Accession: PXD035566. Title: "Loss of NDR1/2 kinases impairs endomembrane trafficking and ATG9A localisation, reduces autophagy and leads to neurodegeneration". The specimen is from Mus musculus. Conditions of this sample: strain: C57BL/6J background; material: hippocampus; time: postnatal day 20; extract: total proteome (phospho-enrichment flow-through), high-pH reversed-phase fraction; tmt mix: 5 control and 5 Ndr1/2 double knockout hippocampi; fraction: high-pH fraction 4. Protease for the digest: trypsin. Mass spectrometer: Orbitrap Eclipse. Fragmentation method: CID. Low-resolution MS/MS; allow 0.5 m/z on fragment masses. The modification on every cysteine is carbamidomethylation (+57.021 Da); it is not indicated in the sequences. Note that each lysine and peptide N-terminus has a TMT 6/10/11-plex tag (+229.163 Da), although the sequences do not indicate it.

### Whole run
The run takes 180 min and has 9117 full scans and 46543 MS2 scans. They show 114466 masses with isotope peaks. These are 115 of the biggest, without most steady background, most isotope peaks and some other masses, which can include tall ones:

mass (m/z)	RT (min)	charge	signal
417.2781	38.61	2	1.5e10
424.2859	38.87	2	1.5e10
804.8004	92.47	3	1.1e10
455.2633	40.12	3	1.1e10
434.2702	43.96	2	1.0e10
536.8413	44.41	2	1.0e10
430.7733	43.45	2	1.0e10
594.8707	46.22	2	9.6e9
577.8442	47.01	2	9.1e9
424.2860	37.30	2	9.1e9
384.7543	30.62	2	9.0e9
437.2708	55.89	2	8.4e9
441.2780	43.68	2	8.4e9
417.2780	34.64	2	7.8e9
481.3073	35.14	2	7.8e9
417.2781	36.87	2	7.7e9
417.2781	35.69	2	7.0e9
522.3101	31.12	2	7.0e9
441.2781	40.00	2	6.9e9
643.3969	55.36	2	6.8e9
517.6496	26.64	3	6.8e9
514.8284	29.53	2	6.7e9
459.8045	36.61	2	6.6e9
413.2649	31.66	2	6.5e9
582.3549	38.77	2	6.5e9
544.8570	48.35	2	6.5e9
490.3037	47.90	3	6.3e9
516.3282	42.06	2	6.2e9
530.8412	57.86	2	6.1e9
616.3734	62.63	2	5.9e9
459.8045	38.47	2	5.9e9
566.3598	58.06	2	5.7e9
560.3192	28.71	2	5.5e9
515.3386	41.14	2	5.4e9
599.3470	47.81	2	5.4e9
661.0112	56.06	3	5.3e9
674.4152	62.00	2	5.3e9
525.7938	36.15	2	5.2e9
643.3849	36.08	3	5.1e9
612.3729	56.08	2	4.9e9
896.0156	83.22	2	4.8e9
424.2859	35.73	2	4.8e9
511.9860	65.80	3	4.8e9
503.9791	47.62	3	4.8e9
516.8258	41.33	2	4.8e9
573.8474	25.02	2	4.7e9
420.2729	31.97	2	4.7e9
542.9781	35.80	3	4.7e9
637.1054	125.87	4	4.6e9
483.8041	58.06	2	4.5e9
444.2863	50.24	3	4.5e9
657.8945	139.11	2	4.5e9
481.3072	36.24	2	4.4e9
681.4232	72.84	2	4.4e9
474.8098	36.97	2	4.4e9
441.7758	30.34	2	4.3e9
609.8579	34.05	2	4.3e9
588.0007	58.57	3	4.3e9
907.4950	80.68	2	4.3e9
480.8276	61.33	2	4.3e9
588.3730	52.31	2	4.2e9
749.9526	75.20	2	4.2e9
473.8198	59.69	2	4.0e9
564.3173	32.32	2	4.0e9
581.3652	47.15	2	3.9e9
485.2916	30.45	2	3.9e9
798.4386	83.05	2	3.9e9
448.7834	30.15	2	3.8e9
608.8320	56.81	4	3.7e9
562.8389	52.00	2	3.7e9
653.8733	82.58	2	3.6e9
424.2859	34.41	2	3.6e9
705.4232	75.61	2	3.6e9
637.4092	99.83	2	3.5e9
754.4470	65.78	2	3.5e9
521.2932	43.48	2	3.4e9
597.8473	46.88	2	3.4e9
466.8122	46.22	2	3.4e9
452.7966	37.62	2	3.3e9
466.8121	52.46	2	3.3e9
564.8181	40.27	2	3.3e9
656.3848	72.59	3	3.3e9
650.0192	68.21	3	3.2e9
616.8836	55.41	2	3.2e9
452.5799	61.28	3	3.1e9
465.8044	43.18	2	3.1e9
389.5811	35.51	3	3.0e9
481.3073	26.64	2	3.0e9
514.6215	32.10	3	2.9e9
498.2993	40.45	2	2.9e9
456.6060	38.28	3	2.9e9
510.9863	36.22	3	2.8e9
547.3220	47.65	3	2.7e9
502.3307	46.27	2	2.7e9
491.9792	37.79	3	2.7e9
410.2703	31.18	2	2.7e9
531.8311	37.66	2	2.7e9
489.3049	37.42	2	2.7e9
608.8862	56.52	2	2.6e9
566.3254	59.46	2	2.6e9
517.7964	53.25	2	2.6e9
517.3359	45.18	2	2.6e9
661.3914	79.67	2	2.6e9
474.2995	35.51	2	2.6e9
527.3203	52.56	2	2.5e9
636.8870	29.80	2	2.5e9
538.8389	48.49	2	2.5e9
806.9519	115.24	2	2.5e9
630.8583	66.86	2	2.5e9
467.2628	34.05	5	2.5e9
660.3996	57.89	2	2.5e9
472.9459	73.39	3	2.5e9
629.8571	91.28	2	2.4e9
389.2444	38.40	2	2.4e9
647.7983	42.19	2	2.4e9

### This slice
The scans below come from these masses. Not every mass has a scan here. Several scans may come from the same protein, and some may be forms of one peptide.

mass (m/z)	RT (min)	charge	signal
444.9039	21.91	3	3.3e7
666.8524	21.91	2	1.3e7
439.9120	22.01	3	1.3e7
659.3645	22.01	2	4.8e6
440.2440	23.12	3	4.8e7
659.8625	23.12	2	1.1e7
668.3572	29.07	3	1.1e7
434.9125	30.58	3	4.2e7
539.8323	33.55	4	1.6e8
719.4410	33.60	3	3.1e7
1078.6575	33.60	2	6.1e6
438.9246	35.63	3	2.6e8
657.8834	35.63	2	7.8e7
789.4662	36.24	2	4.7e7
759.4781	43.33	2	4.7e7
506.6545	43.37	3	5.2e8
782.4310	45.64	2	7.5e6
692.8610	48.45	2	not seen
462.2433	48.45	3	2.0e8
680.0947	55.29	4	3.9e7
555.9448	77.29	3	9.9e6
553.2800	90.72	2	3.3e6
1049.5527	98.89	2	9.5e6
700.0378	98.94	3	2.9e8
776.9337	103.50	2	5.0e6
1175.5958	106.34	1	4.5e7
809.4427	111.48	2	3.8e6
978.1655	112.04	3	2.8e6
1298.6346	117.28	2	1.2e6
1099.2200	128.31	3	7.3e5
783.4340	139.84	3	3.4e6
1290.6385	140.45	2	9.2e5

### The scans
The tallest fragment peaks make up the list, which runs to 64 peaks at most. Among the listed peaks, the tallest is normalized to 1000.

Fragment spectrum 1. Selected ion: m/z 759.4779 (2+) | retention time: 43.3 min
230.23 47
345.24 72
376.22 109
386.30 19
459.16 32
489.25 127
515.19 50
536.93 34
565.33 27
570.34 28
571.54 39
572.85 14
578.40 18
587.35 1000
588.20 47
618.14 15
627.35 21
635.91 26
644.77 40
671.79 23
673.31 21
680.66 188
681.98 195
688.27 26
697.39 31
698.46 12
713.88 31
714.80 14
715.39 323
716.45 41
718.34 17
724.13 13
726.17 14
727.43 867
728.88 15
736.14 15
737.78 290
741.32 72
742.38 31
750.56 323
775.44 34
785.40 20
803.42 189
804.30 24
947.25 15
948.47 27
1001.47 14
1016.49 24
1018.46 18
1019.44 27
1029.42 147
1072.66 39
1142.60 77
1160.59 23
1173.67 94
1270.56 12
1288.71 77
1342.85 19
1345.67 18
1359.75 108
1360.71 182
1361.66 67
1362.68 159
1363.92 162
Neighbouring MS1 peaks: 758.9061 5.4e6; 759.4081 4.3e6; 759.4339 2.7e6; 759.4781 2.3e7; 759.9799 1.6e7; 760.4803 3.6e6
Fragment assignments:
y6++	587.35
prec-H2O++	750.56
y4	715.39
b3	803.42
b5	1029.42
y2	489.25
y1	376.22
y6	1173.67
b6	1142.60
b1	345.24
b5++	515.19
y4 isotope	716.45
y5	1072.66
y5++	536.93
a3	775.44
y4-H2O	697.39
b3 isotope	804.30
b3-H2O	785.40
y4-H2O isotope	698.46
Interpretation: DTKPELK
Conf.: confident
From: Microtubule-associated protein 1A (Map1a, Q9QYR6)

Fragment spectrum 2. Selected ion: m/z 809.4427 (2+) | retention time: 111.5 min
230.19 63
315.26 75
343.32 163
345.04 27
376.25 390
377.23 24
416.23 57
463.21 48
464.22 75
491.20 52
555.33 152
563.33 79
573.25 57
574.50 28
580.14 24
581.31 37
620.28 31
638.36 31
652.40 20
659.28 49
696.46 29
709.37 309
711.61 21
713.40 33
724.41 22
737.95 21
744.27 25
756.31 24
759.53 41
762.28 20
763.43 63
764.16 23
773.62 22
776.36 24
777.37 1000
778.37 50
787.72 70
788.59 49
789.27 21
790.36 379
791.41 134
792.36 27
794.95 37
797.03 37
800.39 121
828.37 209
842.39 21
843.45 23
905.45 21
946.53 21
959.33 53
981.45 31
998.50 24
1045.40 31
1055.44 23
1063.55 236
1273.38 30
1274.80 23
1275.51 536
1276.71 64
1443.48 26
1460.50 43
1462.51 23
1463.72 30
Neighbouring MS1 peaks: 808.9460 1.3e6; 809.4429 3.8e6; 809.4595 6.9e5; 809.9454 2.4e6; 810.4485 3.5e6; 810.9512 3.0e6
Fragment assignments:
y12	1275.51
y7	790.36
y10	1063.55
b6	828.37
b1	343.32
b3	555.33
y7 isotope	791.41
prec-H2O++	800.39
y4	563.33
a1	315.26
y12 isotope	1276.71
y3	416.23
b5	713.40
y5	620.28
y12++	638.36
b8	998.50
b9	1055.44
y8	905.45
Interpretation: IPDSADGLGFQIR
Conf.: confident
From: Phosphatidylinositol 3,4,5-trisphosphate-dependent Rac exchanger 2 protein (Prex2, Q3LAC4)

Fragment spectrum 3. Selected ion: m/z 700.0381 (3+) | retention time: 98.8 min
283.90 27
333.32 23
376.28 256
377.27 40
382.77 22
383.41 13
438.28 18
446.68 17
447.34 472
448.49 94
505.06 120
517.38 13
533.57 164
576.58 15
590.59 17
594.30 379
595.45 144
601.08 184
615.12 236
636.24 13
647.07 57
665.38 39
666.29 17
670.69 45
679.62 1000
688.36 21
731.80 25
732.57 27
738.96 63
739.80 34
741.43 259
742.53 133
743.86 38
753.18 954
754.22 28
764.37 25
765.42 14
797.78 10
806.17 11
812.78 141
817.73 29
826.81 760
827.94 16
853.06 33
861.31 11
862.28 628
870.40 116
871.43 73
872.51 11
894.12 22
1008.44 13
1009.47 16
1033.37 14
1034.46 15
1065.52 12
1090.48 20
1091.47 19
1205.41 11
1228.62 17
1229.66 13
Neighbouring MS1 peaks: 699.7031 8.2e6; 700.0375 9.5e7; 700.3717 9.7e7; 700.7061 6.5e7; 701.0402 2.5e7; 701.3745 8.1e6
Fragment assignments:
b10++	679.62
b11++	753.18
b12++	826.81
b13++	862.28
y2	447.34
y3	594.30
y4	741.43
y1	376.28
b9++	615.12
b8++	533.57
y3 isotope	595.45
y4 isotope	742.53
b7++	505.06
y5	870.40
y2 isotope	448.49
y5 isotope	871.43
y1 isotope	377.27
b4	665.38
b11-H2O++	743.86
b13-H2O++	853.06
b3++	283.90
b5	764.37
b4++	333.32
b5++	382.77
y7	1090.48
b4 isotope	666.29
b9	1228.62
b5 isotope	765.42
b9 isotope	1229.66
b8	1065.52
Interpretation: AHQVVEDGYEFFAK
Conf.: confident
From: Serine/threonine-protein phosphatase PP1-beta catalytic subunit (Ppp1cb, P62141) (or a close relative)

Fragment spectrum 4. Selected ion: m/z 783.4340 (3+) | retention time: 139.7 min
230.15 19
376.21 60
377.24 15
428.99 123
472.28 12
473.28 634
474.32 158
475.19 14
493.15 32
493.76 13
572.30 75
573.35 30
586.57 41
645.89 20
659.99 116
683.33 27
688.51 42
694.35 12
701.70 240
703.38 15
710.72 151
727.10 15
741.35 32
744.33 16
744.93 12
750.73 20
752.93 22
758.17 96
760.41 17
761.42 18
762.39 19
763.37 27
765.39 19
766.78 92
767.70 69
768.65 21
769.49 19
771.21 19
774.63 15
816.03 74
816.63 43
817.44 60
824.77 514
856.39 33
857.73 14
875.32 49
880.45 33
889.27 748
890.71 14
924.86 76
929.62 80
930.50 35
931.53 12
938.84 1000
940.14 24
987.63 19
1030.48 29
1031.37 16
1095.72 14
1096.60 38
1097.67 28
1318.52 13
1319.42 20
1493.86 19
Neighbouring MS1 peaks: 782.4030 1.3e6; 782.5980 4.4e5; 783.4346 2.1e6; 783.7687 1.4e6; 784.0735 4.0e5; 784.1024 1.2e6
Fragment assignments:
b13++	938.84
b12++	889.27
y2	473.28
b11++	824.77
y2 isotope	474.32
b9++	710.72
b5++	428.99
b8++	659.99
b10-H2O++	758.17
b10++	766.78
y3	572.30
y1	376.21
b7++	586.57
b5	856.39
b6++	493.15
b4	741.35
y3 isotope	573.35
y7	1030.48
y4-H2O	683.33
y7 isotope	1031.37
y1 isotope	377.24
Interpretation: ERLLDEWFTLDEVPK
Conf.: confident
From: Extended synaptotagmin-2 (Esyt2, Q3TZZ7)

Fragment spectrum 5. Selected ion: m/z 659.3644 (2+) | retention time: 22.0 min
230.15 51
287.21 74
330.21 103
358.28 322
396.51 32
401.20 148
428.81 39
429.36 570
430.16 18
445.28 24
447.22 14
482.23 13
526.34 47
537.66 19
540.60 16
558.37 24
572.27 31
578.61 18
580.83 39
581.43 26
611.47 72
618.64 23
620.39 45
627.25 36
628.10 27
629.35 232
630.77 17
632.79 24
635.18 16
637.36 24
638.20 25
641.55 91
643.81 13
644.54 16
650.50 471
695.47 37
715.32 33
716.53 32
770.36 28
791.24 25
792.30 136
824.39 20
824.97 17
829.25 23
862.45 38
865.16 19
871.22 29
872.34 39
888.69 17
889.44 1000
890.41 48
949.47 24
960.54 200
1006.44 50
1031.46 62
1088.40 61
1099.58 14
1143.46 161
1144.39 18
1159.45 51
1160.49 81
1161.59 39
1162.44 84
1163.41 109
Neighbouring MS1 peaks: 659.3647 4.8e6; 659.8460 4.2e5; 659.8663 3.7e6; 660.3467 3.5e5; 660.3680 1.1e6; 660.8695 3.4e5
Fragment assignments:
y9	889.44
b3	429.36
prec-H2O++	650.50
b2	358.28
y10	960.54
b11	1143.46
a3	401.20
y8	792.30
a2	330.21
b1	287.21
y11	1031.46
b10	1006.44
y9 isotope	890.41
b4	526.34
y9-NH3	872.34
b8	862.45
y7	695.47
y9++	445.28
b9	949.47
b11 isotope	1144.39
b3 isotope	430.16
Interpretation: GAAPPPAASGHR
Conf.: confident
From: Microtubule-associated protein 1A (Map1a, Q9QYR6)

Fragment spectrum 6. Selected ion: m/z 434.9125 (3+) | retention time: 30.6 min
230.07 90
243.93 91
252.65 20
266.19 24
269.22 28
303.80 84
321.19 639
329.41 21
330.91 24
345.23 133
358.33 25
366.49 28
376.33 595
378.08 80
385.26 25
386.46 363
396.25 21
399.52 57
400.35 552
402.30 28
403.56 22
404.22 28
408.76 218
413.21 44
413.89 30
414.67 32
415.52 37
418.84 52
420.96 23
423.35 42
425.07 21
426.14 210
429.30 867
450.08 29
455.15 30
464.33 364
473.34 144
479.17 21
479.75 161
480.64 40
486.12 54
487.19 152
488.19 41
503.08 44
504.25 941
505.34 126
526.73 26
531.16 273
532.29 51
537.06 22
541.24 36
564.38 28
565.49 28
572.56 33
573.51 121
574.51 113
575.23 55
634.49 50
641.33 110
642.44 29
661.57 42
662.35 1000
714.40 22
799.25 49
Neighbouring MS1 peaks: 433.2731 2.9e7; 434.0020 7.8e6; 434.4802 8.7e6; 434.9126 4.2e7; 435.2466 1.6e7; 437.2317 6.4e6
Fragment assignments:
b4	662.35
y2	504.25
prec-H2O+++	429.30
y3++	321.19
y1	376.33
b5++	400.35
b6++	464.33
y4++	386.46
b3	531.16
y6++	479.75
y2-NH3	487.19
b1	345.23
y2 isotope	505.34
y3	641.33
b3 isotope	532.29
b5	799.25
y2-NH3 isotope	488.19
y3 isotope	642.44
a2	404.22
Interpretation: DSVMHQK
Conf.: confident
From: Microtubule-associated protein 1A (Map1a, Q9QYR6)

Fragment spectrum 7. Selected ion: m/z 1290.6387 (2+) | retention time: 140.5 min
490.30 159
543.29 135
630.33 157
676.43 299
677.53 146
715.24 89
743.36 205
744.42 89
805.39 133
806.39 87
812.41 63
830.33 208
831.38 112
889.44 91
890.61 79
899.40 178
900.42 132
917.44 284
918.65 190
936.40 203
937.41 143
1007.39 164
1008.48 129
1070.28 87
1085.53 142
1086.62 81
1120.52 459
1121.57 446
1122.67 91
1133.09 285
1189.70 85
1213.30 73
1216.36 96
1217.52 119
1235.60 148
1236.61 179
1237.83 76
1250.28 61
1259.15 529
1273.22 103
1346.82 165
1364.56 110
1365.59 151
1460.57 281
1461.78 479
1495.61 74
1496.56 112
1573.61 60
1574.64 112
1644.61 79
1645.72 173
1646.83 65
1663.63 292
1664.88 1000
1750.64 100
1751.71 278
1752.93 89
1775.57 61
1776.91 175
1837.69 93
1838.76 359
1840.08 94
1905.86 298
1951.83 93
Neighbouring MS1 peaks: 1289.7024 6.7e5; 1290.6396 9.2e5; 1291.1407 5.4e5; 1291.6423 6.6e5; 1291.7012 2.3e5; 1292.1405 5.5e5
Fragment assignments:
y8	1120.52
y4	676.43
y13	1663.63
b7	917.44
b12	1460.57
b6	830.33
b5	743.36
y6	936.40
b7-H2O	899.40
y13-H2O	1645.72
y7	1007.39
y3	490.30
b4	630.33
y9	1235.60
y4 isotope	677.53
y6 isotope	937.41
b9	1085.53
b3	543.29
y5	805.39
y7 isotope	1008.48
y9-H2O	1217.52
b6 isotope	831.38
y10	1364.56
y14	1750.64
y15	1837.69
a7	889.44
b5 isotope	744.42
y5 isotope	806.39
b9 isotope	1086.62
b14	1644.61
y11	1495.61
y13-H2O isotope	1646.83
b6-H2O	812.41
b15	1775.57
b13	1573.61
Interpretation: SPESLSSPAMEDLAMEWGGK
Conf.: confident
From: Microtubule-associated protein 1A (Map1a, Q9QYR6)

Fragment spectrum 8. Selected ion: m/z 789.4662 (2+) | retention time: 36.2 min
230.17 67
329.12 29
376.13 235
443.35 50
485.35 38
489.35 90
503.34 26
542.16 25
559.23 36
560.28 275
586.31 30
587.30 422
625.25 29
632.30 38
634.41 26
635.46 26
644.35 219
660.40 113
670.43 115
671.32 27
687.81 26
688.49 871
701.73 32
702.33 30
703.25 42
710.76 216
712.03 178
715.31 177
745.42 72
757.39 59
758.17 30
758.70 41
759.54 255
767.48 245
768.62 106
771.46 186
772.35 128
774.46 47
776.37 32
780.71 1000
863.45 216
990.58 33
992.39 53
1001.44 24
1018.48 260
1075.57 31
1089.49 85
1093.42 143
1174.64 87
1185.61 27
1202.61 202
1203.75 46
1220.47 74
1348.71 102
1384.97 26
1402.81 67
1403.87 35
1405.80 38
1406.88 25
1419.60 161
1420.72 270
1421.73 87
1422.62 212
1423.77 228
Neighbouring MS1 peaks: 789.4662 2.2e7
Fragment assignments:
prec-H2O++	780.71
y3	560.28
b7	1018.48
y1	376.13
y6	863.45
b9	1202.61
b4	715.31
y8	1093.42
y2	489.35
b8	1089.49
y7	992.39
a5	774.46
b9 isotope	1203.75
b2	485.35
y5	776.37
y8-H2O	1075.57
b3	586.31
y9++	625.25
b1	329.12
b9-NH3	1185.61
b7-NH3	1001.44
Interpretation: VRTESSEALK
Conf.: confident
From: Microtubule-associated protein 1A (Map1a, Q9QYR6)

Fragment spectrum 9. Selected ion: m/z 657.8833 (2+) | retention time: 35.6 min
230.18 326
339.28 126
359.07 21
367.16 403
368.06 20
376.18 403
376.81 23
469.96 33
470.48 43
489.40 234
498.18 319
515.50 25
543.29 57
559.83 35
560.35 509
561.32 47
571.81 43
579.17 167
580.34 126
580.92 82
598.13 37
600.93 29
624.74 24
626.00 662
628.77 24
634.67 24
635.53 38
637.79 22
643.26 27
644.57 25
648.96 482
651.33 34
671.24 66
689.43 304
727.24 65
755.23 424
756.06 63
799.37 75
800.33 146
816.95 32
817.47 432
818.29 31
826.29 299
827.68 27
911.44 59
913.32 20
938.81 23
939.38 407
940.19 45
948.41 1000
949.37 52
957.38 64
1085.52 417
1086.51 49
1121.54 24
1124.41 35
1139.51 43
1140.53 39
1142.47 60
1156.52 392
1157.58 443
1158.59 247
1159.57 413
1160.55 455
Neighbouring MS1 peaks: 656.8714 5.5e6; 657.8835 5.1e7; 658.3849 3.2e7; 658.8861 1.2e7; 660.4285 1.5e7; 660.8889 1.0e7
Fragment assignments:
y6	948.41
y3	560.35
prec-H2O++	648.96
y5	817.47
b4	755.23
b6	939.38
y1	376.18
b1	367.16
b2	498.18
y4	689.43
b5	826.29
y2	489.40
y5-NH3	800.33
a1	339.28
y5-H2O	799.37
b4 isotope	756.06
a6	911.44
y3-NH3	543.29
y6 isotope	949.37
y3 isotope	561.32
b6 isotope	940.19
y5 isotope	818.29
y1-NH3	359.07
b1 isotope	368.06
Interpretation: HMQEALK
Conf.: confident
From: Microtubule-associated protein 1A (Map1a, Q9QYR6)

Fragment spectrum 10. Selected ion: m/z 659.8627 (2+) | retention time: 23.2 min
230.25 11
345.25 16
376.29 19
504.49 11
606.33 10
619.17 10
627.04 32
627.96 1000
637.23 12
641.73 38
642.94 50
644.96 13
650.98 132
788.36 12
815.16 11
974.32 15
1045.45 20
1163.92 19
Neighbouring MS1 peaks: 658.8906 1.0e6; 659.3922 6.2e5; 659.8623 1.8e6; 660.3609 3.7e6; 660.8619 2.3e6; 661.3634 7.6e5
Fragment assignments:
prec-H2O++	650.98
y1	376.29
b1	345.25
Interpretation: DSVM[+15.9949]HQK
Conf.: fairly confident
From: Microtubule-associated protein 1A (Map1a, Q9QYR6)

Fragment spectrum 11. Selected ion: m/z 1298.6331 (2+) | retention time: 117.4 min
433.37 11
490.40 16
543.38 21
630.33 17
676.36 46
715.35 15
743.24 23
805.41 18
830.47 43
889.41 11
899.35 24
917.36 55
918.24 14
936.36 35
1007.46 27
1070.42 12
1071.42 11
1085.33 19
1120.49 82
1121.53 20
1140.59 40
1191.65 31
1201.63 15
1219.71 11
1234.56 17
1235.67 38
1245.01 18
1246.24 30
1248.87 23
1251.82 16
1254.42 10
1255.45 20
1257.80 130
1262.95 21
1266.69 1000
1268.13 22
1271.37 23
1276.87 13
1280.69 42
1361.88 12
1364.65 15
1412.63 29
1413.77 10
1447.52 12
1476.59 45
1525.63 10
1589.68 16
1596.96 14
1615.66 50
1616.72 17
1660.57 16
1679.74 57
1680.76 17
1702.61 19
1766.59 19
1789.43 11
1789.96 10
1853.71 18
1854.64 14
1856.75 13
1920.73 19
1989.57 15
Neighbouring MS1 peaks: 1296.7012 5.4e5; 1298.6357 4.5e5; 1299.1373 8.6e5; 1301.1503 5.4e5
Compared with scan 7, this peptide measures about 15.99 Da heavier. Shared peaks include that scan's b5, b6, b7, y4, y6, y7, y8 and y9. Moved by the same mass: scan 7's b12 to 1476.59, y13 to 1679.74.
Fragment assignments:
y8	1120.49
y13	1679.74
b7	917.36
y4	676.36
b12	1476.59
b6	830.47
y19++	1140.59
y9	1235.67
y6	936.36
y7	1007.46
b7-H2O	899.35
b5	743.24
b3	543.38
y8 isotope	1121.53
y13 isotope	1680.76
b7 isotope	918.24
Interpretation: SPESLSSPAM[+15.9949]EDLAMEWGGK
Conf.: confident
From: Microtubule-associated protein 1A (Map1a, Q9QYR6)

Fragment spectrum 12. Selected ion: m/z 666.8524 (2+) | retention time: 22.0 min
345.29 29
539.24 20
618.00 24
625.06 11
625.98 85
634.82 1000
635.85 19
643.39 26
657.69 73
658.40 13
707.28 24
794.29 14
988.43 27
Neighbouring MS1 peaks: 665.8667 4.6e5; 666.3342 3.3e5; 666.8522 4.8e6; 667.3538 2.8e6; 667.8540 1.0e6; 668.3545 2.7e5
Fragment assignments:
b4	625.98
prec-H2O++	657.69
y7	988.43
y4	707.28
b3	539.24
Interpretation: DGHSPM[+15.9949]SK
Conf.: fairly confident
From: Microtubule-associated protein 1A (Map1a, Q9QYR6)

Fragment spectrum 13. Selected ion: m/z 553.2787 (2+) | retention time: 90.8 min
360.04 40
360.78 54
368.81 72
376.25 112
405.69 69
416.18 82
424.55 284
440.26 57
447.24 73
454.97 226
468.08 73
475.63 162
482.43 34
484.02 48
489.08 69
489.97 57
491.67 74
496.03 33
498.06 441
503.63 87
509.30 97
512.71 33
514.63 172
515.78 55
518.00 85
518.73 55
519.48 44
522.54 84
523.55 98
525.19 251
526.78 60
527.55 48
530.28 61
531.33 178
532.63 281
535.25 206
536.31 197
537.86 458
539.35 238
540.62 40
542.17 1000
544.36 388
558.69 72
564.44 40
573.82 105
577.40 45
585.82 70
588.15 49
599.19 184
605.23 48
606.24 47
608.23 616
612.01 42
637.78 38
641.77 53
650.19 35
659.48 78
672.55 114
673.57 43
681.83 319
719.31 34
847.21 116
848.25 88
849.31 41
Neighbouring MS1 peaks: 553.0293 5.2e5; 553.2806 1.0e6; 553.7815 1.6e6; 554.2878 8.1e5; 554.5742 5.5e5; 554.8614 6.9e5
Fragment assignments: none
Interpretation: unassigned

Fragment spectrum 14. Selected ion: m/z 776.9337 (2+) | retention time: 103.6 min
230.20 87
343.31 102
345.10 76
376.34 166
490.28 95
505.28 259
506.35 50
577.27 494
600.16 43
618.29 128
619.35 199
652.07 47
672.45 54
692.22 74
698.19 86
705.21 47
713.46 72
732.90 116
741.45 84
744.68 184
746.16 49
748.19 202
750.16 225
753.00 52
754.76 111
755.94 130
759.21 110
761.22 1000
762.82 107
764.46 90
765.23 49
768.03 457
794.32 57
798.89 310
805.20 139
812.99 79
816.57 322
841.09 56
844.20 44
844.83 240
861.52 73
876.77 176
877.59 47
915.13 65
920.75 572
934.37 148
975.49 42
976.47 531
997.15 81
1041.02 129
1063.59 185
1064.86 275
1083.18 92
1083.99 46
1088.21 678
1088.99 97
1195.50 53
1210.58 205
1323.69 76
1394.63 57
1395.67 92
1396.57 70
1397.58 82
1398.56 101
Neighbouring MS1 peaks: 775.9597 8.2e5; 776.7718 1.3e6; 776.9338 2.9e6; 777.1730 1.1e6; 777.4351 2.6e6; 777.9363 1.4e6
Fragment assignments:
b6	976.47
y3	577.27
prec-H2O++	768.03
y8	1210.58
b4	748.19
b3	619.35
y7 or b7	1063.59
y1	376.34
y6	934.37
y5	805.20
b1	343.31
y2 or b2	490.28
y4	692.22
b5	861.52
Interpretation: LFEELDSNK
Conf.: confident
From: Mitochondrial adenyl nucleotide antiporter SLC25A23 (Slc25a23, Q6GQS1)

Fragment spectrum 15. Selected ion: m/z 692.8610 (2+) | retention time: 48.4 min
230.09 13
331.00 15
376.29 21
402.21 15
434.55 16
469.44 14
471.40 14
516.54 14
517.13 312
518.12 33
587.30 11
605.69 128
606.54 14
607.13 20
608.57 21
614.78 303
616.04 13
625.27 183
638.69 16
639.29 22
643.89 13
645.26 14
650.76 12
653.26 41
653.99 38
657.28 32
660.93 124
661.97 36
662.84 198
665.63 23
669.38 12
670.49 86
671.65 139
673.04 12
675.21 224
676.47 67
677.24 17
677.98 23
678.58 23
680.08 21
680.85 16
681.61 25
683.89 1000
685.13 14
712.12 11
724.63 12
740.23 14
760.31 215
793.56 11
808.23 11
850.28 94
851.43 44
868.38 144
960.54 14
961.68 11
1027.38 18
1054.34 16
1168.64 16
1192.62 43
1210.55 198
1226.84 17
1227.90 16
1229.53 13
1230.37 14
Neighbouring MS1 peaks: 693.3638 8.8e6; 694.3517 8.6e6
Fragment assignments:
prec-H2O++	683.89
b3	517.13
b5	760.31
b8	1210.55
y4	625.27
y6	868.38
b8++	605.69
b8-H2O	1192.62
b3 isotope	518.12
Interpretation: TADQDFFRR
Conf.: confident
From: Microtubule-associated protein 1A (Map1a, Q9QYR6)

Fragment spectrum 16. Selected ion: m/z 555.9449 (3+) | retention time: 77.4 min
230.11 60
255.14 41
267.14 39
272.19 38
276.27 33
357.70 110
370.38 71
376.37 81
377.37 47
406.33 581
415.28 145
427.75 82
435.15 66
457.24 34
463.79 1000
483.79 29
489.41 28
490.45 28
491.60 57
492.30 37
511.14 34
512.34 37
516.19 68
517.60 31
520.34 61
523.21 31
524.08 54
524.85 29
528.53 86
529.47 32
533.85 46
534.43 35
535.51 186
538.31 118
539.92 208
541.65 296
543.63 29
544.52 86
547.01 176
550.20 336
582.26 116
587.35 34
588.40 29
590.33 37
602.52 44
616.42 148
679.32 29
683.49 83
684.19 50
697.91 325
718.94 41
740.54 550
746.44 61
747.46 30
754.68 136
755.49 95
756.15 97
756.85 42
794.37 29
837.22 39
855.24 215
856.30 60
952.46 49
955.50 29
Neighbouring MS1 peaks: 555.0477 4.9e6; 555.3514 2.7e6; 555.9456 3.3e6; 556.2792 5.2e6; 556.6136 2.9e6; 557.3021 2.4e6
Fragment assignments:
b5++	463.79
b4++	406.33
y6	740.54
prec-H2O+++	550.20
b9++	697.91
y7	855.24
b8++	616.42
y4	582.26
y5	683.49
y3	435.15
b10++	746.44
y7 isotope	856.30
y2	272.19
b6++	492.30
Interpretation: FRYDDGTFYPR
Conf.: confident
From: Phosphatidylinositol 3,4,5-trisphosphate-dependent Rac exchanger 2 protein (Prex2, Q3LAC4)

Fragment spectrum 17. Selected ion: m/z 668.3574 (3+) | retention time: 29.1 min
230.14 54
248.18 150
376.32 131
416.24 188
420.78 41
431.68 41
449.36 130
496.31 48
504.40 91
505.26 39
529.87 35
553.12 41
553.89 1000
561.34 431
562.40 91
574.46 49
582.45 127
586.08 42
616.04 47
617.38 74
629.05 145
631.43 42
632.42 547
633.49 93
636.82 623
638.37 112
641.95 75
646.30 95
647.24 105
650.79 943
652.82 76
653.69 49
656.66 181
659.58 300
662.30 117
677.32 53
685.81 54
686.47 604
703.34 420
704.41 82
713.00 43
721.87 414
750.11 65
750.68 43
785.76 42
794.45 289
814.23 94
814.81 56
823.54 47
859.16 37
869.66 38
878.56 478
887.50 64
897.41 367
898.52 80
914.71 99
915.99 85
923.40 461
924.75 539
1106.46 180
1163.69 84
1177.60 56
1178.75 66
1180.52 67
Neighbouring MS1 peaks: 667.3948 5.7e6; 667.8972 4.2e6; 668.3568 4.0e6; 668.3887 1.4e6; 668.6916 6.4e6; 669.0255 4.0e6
Fragment assignments:
b10++	650.79
b11++	686.47
y4	632.42
y3	561.34
y5	703.34
b12++	721.87
y13++	794.45
b2	416.24
y1	376.32
prec-H2O+++	662.30
y4 isotope	633.49
y3 isotope	562.40
y2	504.40
y5 isotope	704.41
b10-H2O++	641.95
b11-H2O++	677.32
b12-H2O++	713.00
y2 isotope	505.26
Interpretation: EGAALDQDNR[+0.9840]AAGQK
Conf.: tentative
Next best: EGAALDQDN[+0.9840]RAAGQK, doubtful; EGAALDQ[+0.9840]DNRAAGQK, doubtful
Same sequence; the site is what is uncertain.
From: Microtubule-associated protein 1A (Map1a, Q9QYR6)

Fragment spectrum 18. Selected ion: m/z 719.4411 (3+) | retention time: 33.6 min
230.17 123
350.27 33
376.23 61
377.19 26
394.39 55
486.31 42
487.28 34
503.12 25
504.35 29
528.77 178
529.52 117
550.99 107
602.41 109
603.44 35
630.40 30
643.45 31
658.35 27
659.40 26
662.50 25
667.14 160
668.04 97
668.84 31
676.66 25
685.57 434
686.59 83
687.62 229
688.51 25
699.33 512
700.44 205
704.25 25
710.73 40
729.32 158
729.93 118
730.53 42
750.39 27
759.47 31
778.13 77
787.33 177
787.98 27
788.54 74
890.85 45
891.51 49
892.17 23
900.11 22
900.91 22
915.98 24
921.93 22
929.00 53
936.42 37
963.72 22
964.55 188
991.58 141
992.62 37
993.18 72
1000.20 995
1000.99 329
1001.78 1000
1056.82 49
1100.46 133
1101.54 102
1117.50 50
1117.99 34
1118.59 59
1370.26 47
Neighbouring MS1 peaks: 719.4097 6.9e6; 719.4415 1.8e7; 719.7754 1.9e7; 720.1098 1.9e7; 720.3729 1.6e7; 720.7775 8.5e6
Fragment assignments:
y4	699.33
y8++	685.57
y4 isotope	700.44
y5++	528.77
b3	787.33
b7++	729.32
b6	1100.46
y3	602.41
b6++	550.99
b6 isotope	1101.54
b8++	778.13
y1	376.23
b3++	394.39
b10++	890.85
b5++	486.31
y3 isotope	603.44
y4++	350.27
a3	759.47
a2	630.40
b2	658.35
Interpretation: AKEPSEKPPEK
Conf.: confident
From: Microtubule-associated protein 1A (Map1a, Q9QYR6)

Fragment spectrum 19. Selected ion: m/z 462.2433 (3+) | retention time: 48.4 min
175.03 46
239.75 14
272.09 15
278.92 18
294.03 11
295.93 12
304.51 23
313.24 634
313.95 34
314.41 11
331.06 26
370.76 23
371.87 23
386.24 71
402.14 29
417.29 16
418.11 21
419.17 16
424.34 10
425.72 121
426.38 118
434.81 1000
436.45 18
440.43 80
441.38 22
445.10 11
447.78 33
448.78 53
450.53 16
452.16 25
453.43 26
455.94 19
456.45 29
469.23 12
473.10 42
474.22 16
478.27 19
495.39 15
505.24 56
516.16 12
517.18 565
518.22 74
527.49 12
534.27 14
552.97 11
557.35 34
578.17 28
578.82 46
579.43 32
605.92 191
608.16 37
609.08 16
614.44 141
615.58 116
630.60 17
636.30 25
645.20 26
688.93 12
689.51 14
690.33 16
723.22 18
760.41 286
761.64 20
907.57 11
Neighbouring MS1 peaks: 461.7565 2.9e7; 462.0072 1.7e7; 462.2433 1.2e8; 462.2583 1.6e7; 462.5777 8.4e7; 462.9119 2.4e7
Same neutral mass as scan 15, at another charge and at about the same time. Recurring here: scan 15's b3, b5 and b8++.
Fragment assignments:
y6++	434.81
y4++	313.24
b3	517.18
b5	760.41
b8++	605.92
y6-H2O++	425.72
b3 isotope	518.22
y1	175.03
b2	402.14
b4	645.20
y5++	370.76
Interpretation: TADQDFFRR
Conf.: confident
From: Microtubule-associated protein 1A (Map1a, Q9QYR6)

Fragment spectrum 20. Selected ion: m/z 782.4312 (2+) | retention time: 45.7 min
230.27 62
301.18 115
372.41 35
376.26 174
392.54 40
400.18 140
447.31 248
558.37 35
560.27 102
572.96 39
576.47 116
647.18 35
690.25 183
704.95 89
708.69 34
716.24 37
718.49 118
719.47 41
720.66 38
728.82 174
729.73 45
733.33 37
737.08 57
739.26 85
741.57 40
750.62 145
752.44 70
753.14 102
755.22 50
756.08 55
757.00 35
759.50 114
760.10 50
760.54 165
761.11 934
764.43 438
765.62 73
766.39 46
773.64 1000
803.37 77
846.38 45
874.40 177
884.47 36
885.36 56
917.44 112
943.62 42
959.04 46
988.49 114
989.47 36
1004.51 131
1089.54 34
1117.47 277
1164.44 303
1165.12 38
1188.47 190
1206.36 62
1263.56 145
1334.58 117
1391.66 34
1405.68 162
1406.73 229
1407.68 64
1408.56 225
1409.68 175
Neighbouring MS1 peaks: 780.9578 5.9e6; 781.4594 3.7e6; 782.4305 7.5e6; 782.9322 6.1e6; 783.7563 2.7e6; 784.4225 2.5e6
Fragment assignments:
prec-H2O++	773.64
b5	761.11
y8	1164.44
b8	1117.47
y2	447.31
b9	1188.47
y4	690.25
b6	874.40
y1	376.26
y9	1263.56
b2	400.18
y7	1004.51
y3	576.47
b1	301.18
b7	988.49
y6	917.44
b3	560.27
y5	803.37
a6	846.38
a5	733.33
b7 isotope	989.47
b4	647.18
y3-H2O	558.37
a8	1089.54
Interpretation: AVCSNINEAK
Conf.: confident
From: Phosphatidylinositol 3,4,5-trisphosphate-dependent Rac exchanger 2 protein (Prex2, Q3LAC4)

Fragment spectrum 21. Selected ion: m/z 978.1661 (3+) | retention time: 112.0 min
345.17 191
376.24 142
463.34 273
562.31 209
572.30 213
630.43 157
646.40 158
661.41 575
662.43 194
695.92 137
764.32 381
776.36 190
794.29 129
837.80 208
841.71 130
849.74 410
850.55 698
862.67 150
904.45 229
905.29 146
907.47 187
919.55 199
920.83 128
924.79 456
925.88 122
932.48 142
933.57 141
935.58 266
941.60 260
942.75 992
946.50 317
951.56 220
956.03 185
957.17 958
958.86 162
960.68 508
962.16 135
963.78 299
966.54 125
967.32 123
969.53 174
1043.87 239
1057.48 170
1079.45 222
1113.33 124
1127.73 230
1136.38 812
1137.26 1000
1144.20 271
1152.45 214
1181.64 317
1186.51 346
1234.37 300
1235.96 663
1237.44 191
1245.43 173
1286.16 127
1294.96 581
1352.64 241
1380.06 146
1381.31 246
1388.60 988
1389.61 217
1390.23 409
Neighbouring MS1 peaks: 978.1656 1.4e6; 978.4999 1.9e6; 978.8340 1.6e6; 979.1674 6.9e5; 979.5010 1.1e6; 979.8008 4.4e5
Fragment assignments:
b19++	1136.38
b21++	1235.96
y22++	1294.96
y4	661.41
y14++	849.74
b20++	1186.51
b9	1234.37
y2	463.34
b15++	941.60
b17++	1043.87
y7	904.45
b18++	1079.45
y9 or y19++	1152.45
b3	572.30
y3	562.31
y4 isotope	662.43
b1	345.17
y5	776.36
y15++	907.47
y21++	1245.43
y18++	1057.48
y7 isotope	905.29
y1	376.24
b15-H2O++	932.48
b10++	695.92
Interpretation: DVQGW[+3.9949]GENDRGVSFTFGADVVSK
Conf.: fairly confident
From: Serine/threonine-protein phosphatase PP1-beta catalytic subunit (Ppp1cb, P62141)

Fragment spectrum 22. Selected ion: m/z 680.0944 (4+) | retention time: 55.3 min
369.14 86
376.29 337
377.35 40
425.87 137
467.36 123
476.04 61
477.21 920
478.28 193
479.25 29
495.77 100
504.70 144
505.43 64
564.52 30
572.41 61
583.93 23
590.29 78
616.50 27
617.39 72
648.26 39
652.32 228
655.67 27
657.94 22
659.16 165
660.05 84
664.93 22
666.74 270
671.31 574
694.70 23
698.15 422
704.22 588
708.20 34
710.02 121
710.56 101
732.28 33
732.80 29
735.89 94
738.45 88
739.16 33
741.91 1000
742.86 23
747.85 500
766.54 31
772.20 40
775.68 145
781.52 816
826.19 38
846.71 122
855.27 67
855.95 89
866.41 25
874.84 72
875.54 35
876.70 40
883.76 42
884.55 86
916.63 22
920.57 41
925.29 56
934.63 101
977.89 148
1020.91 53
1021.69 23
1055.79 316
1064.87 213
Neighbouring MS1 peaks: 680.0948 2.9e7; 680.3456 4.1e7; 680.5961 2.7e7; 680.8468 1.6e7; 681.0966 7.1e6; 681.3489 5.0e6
Fragment assignments:
y2	477.21
b21+++	781.52
y18+++	704.22
b20+++	747.85
y1	376.29
y18++	1055.79
b17+++	652.32
b19++	1064.87
y2 isotope	478.28
b17++	977.89
b8++	504.70
b6++	425.87
b19+++	710.02
y16++	934.63
b5++	369.14
y3-H2O	572.41
y1 isotope	377.35
Interpretation: HSPGEITGPGGHFM[+15.9949]TSDSSLTK
Conf.: confident
From: Microtubule-associated protein 1A (Map1a, Q9QYR6)

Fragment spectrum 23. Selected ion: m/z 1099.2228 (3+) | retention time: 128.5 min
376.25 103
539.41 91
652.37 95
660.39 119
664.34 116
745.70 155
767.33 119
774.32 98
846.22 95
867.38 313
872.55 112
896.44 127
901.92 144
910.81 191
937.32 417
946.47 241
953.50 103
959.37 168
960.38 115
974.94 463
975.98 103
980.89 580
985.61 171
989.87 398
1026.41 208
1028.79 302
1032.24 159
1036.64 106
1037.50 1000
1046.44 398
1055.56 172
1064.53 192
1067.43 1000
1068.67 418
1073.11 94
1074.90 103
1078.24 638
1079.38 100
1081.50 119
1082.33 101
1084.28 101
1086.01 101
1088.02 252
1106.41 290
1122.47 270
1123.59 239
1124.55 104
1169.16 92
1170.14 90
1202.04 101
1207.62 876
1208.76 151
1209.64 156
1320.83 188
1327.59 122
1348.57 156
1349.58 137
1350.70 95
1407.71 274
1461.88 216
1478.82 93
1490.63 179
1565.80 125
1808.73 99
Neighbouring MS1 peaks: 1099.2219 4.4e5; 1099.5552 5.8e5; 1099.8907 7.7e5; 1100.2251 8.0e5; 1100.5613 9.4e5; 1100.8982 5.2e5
Fragment assignments:
y15++	974.94
y23+++	989.87
b7	1122.47
y17++	1088.02
b7 isotope	1123.59
b6	959.37
b9	1348.57
b9 isotope	1349.58
y3	660.39
b6 isotope	960.38
y1	376.25
b17++	1073.11
y18++	1169.16
b3-H2O	539.41
Interpretation: VVEECLYPEPSAQQEVGACFLHFK
Conf.: fairly confident
From: Phosphatidylinositol 3,4,5-trisphosphate-dependent Rac exchanger 2 protein (Prex2, Q3LAC4)

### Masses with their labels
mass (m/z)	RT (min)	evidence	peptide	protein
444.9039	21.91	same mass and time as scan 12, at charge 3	DGHSPM[+15.9949]SK	Map1a
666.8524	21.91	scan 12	DGHSPM[+15.9949]SK	Map1a
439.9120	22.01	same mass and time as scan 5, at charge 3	GAAPPPAASGHR	Map1a
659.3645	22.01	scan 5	GAAPPPAASGHR	Map1a
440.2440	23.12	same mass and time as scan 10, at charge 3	DSVM[+15.9949]HQK	Map1a
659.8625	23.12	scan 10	DSVM[+15.9949]HQK	Map1a
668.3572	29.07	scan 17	EGAALDQDNR[+0.9840]AAGQK (site uncertain)	Map1a
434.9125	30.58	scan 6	DSVMHQK	Map1a
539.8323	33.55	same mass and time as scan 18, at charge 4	AKEPSEKPPEK	Map1a
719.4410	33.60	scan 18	AKEPSEKPPEK	Map1a
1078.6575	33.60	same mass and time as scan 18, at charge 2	AKEPSEKPPEK	Map1a
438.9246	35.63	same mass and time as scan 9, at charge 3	HMQEALK	Map1a
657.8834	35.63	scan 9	HMQEALK	Map1a
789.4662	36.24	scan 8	VRTESSEALK	Map1a
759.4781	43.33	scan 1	DTKPELK	Map1a
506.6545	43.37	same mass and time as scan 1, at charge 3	DTKPELK	Map1a
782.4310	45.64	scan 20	AVCSNINEAK	Prex2
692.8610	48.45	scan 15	TADQDFFRR	Map1a
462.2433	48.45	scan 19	TADQDFFRR	Map1a
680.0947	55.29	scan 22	HSPGEITGPGGHFM[+15.9949]TSDSSLTK	Map1a
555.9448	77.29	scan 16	FRYDDGTFYPR	Prex2
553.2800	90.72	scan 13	unlabelled	-
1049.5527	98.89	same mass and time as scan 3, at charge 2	AHQVVEDGYEFFAK	Ppp1cb (or a close relative)
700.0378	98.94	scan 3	AHQVVEDGYEFFAK	Ppp1cb (or a close relative)
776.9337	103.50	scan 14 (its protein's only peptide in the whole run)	LFEELDSNK	Slc25a23 (rests on one peptide)
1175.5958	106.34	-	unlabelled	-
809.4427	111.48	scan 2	IPDSADGLGFQIR	Prex2
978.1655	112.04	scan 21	DVQGW[+3.9949]GENDRGVSFTFGADVVSK	Ppp1cb
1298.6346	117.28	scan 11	SPESLSSPAM[+15.9949]EDLAMEWGGK	Map1a
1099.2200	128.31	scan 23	VVEECLYPEPSAQQEVGACFLHFK	Prex2
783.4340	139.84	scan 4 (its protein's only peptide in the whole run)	ERLLDEWFTLDEVPK	Esyt2 (rests on one peptide)
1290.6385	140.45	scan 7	SPESLSSPAMEDLAMEWGGK	Map1a

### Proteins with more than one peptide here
- Scans 1, 5, 6, 7, 8, 9, 10, 11, 12, 15, 17, 18, 19 and 22: 11 peptides of Microtubule-associated protein 1A (Map1a, Q9QYR6). These scans cover residues 363-373, 380-389, 451-457, 510-521, 683-689, 1288-1329, 1369-1375, 1533-1547, 2634-2641 and 2679-2687 of its 2776 residues.
- Scans 2, 16, 20 and 23: 4 peptides of Phosphatidylinositol 3,4,5-trisphosphate-dependent Rac exchanger 2 protein (Prex2, Q3LAC4). These scans cover residues 82-105, 198-207, 454-464 and 672-684 of its 1598 residues.
- Scans 3 and 21: 2 peptides of Serine/threonine-protein phosphatase PP1-beta catalytic subunit (Ppp1cb, P62141). These scans cover residues 211-233 and 246-259 of its 327 residues. 1 of the peptides could also come from a close relative.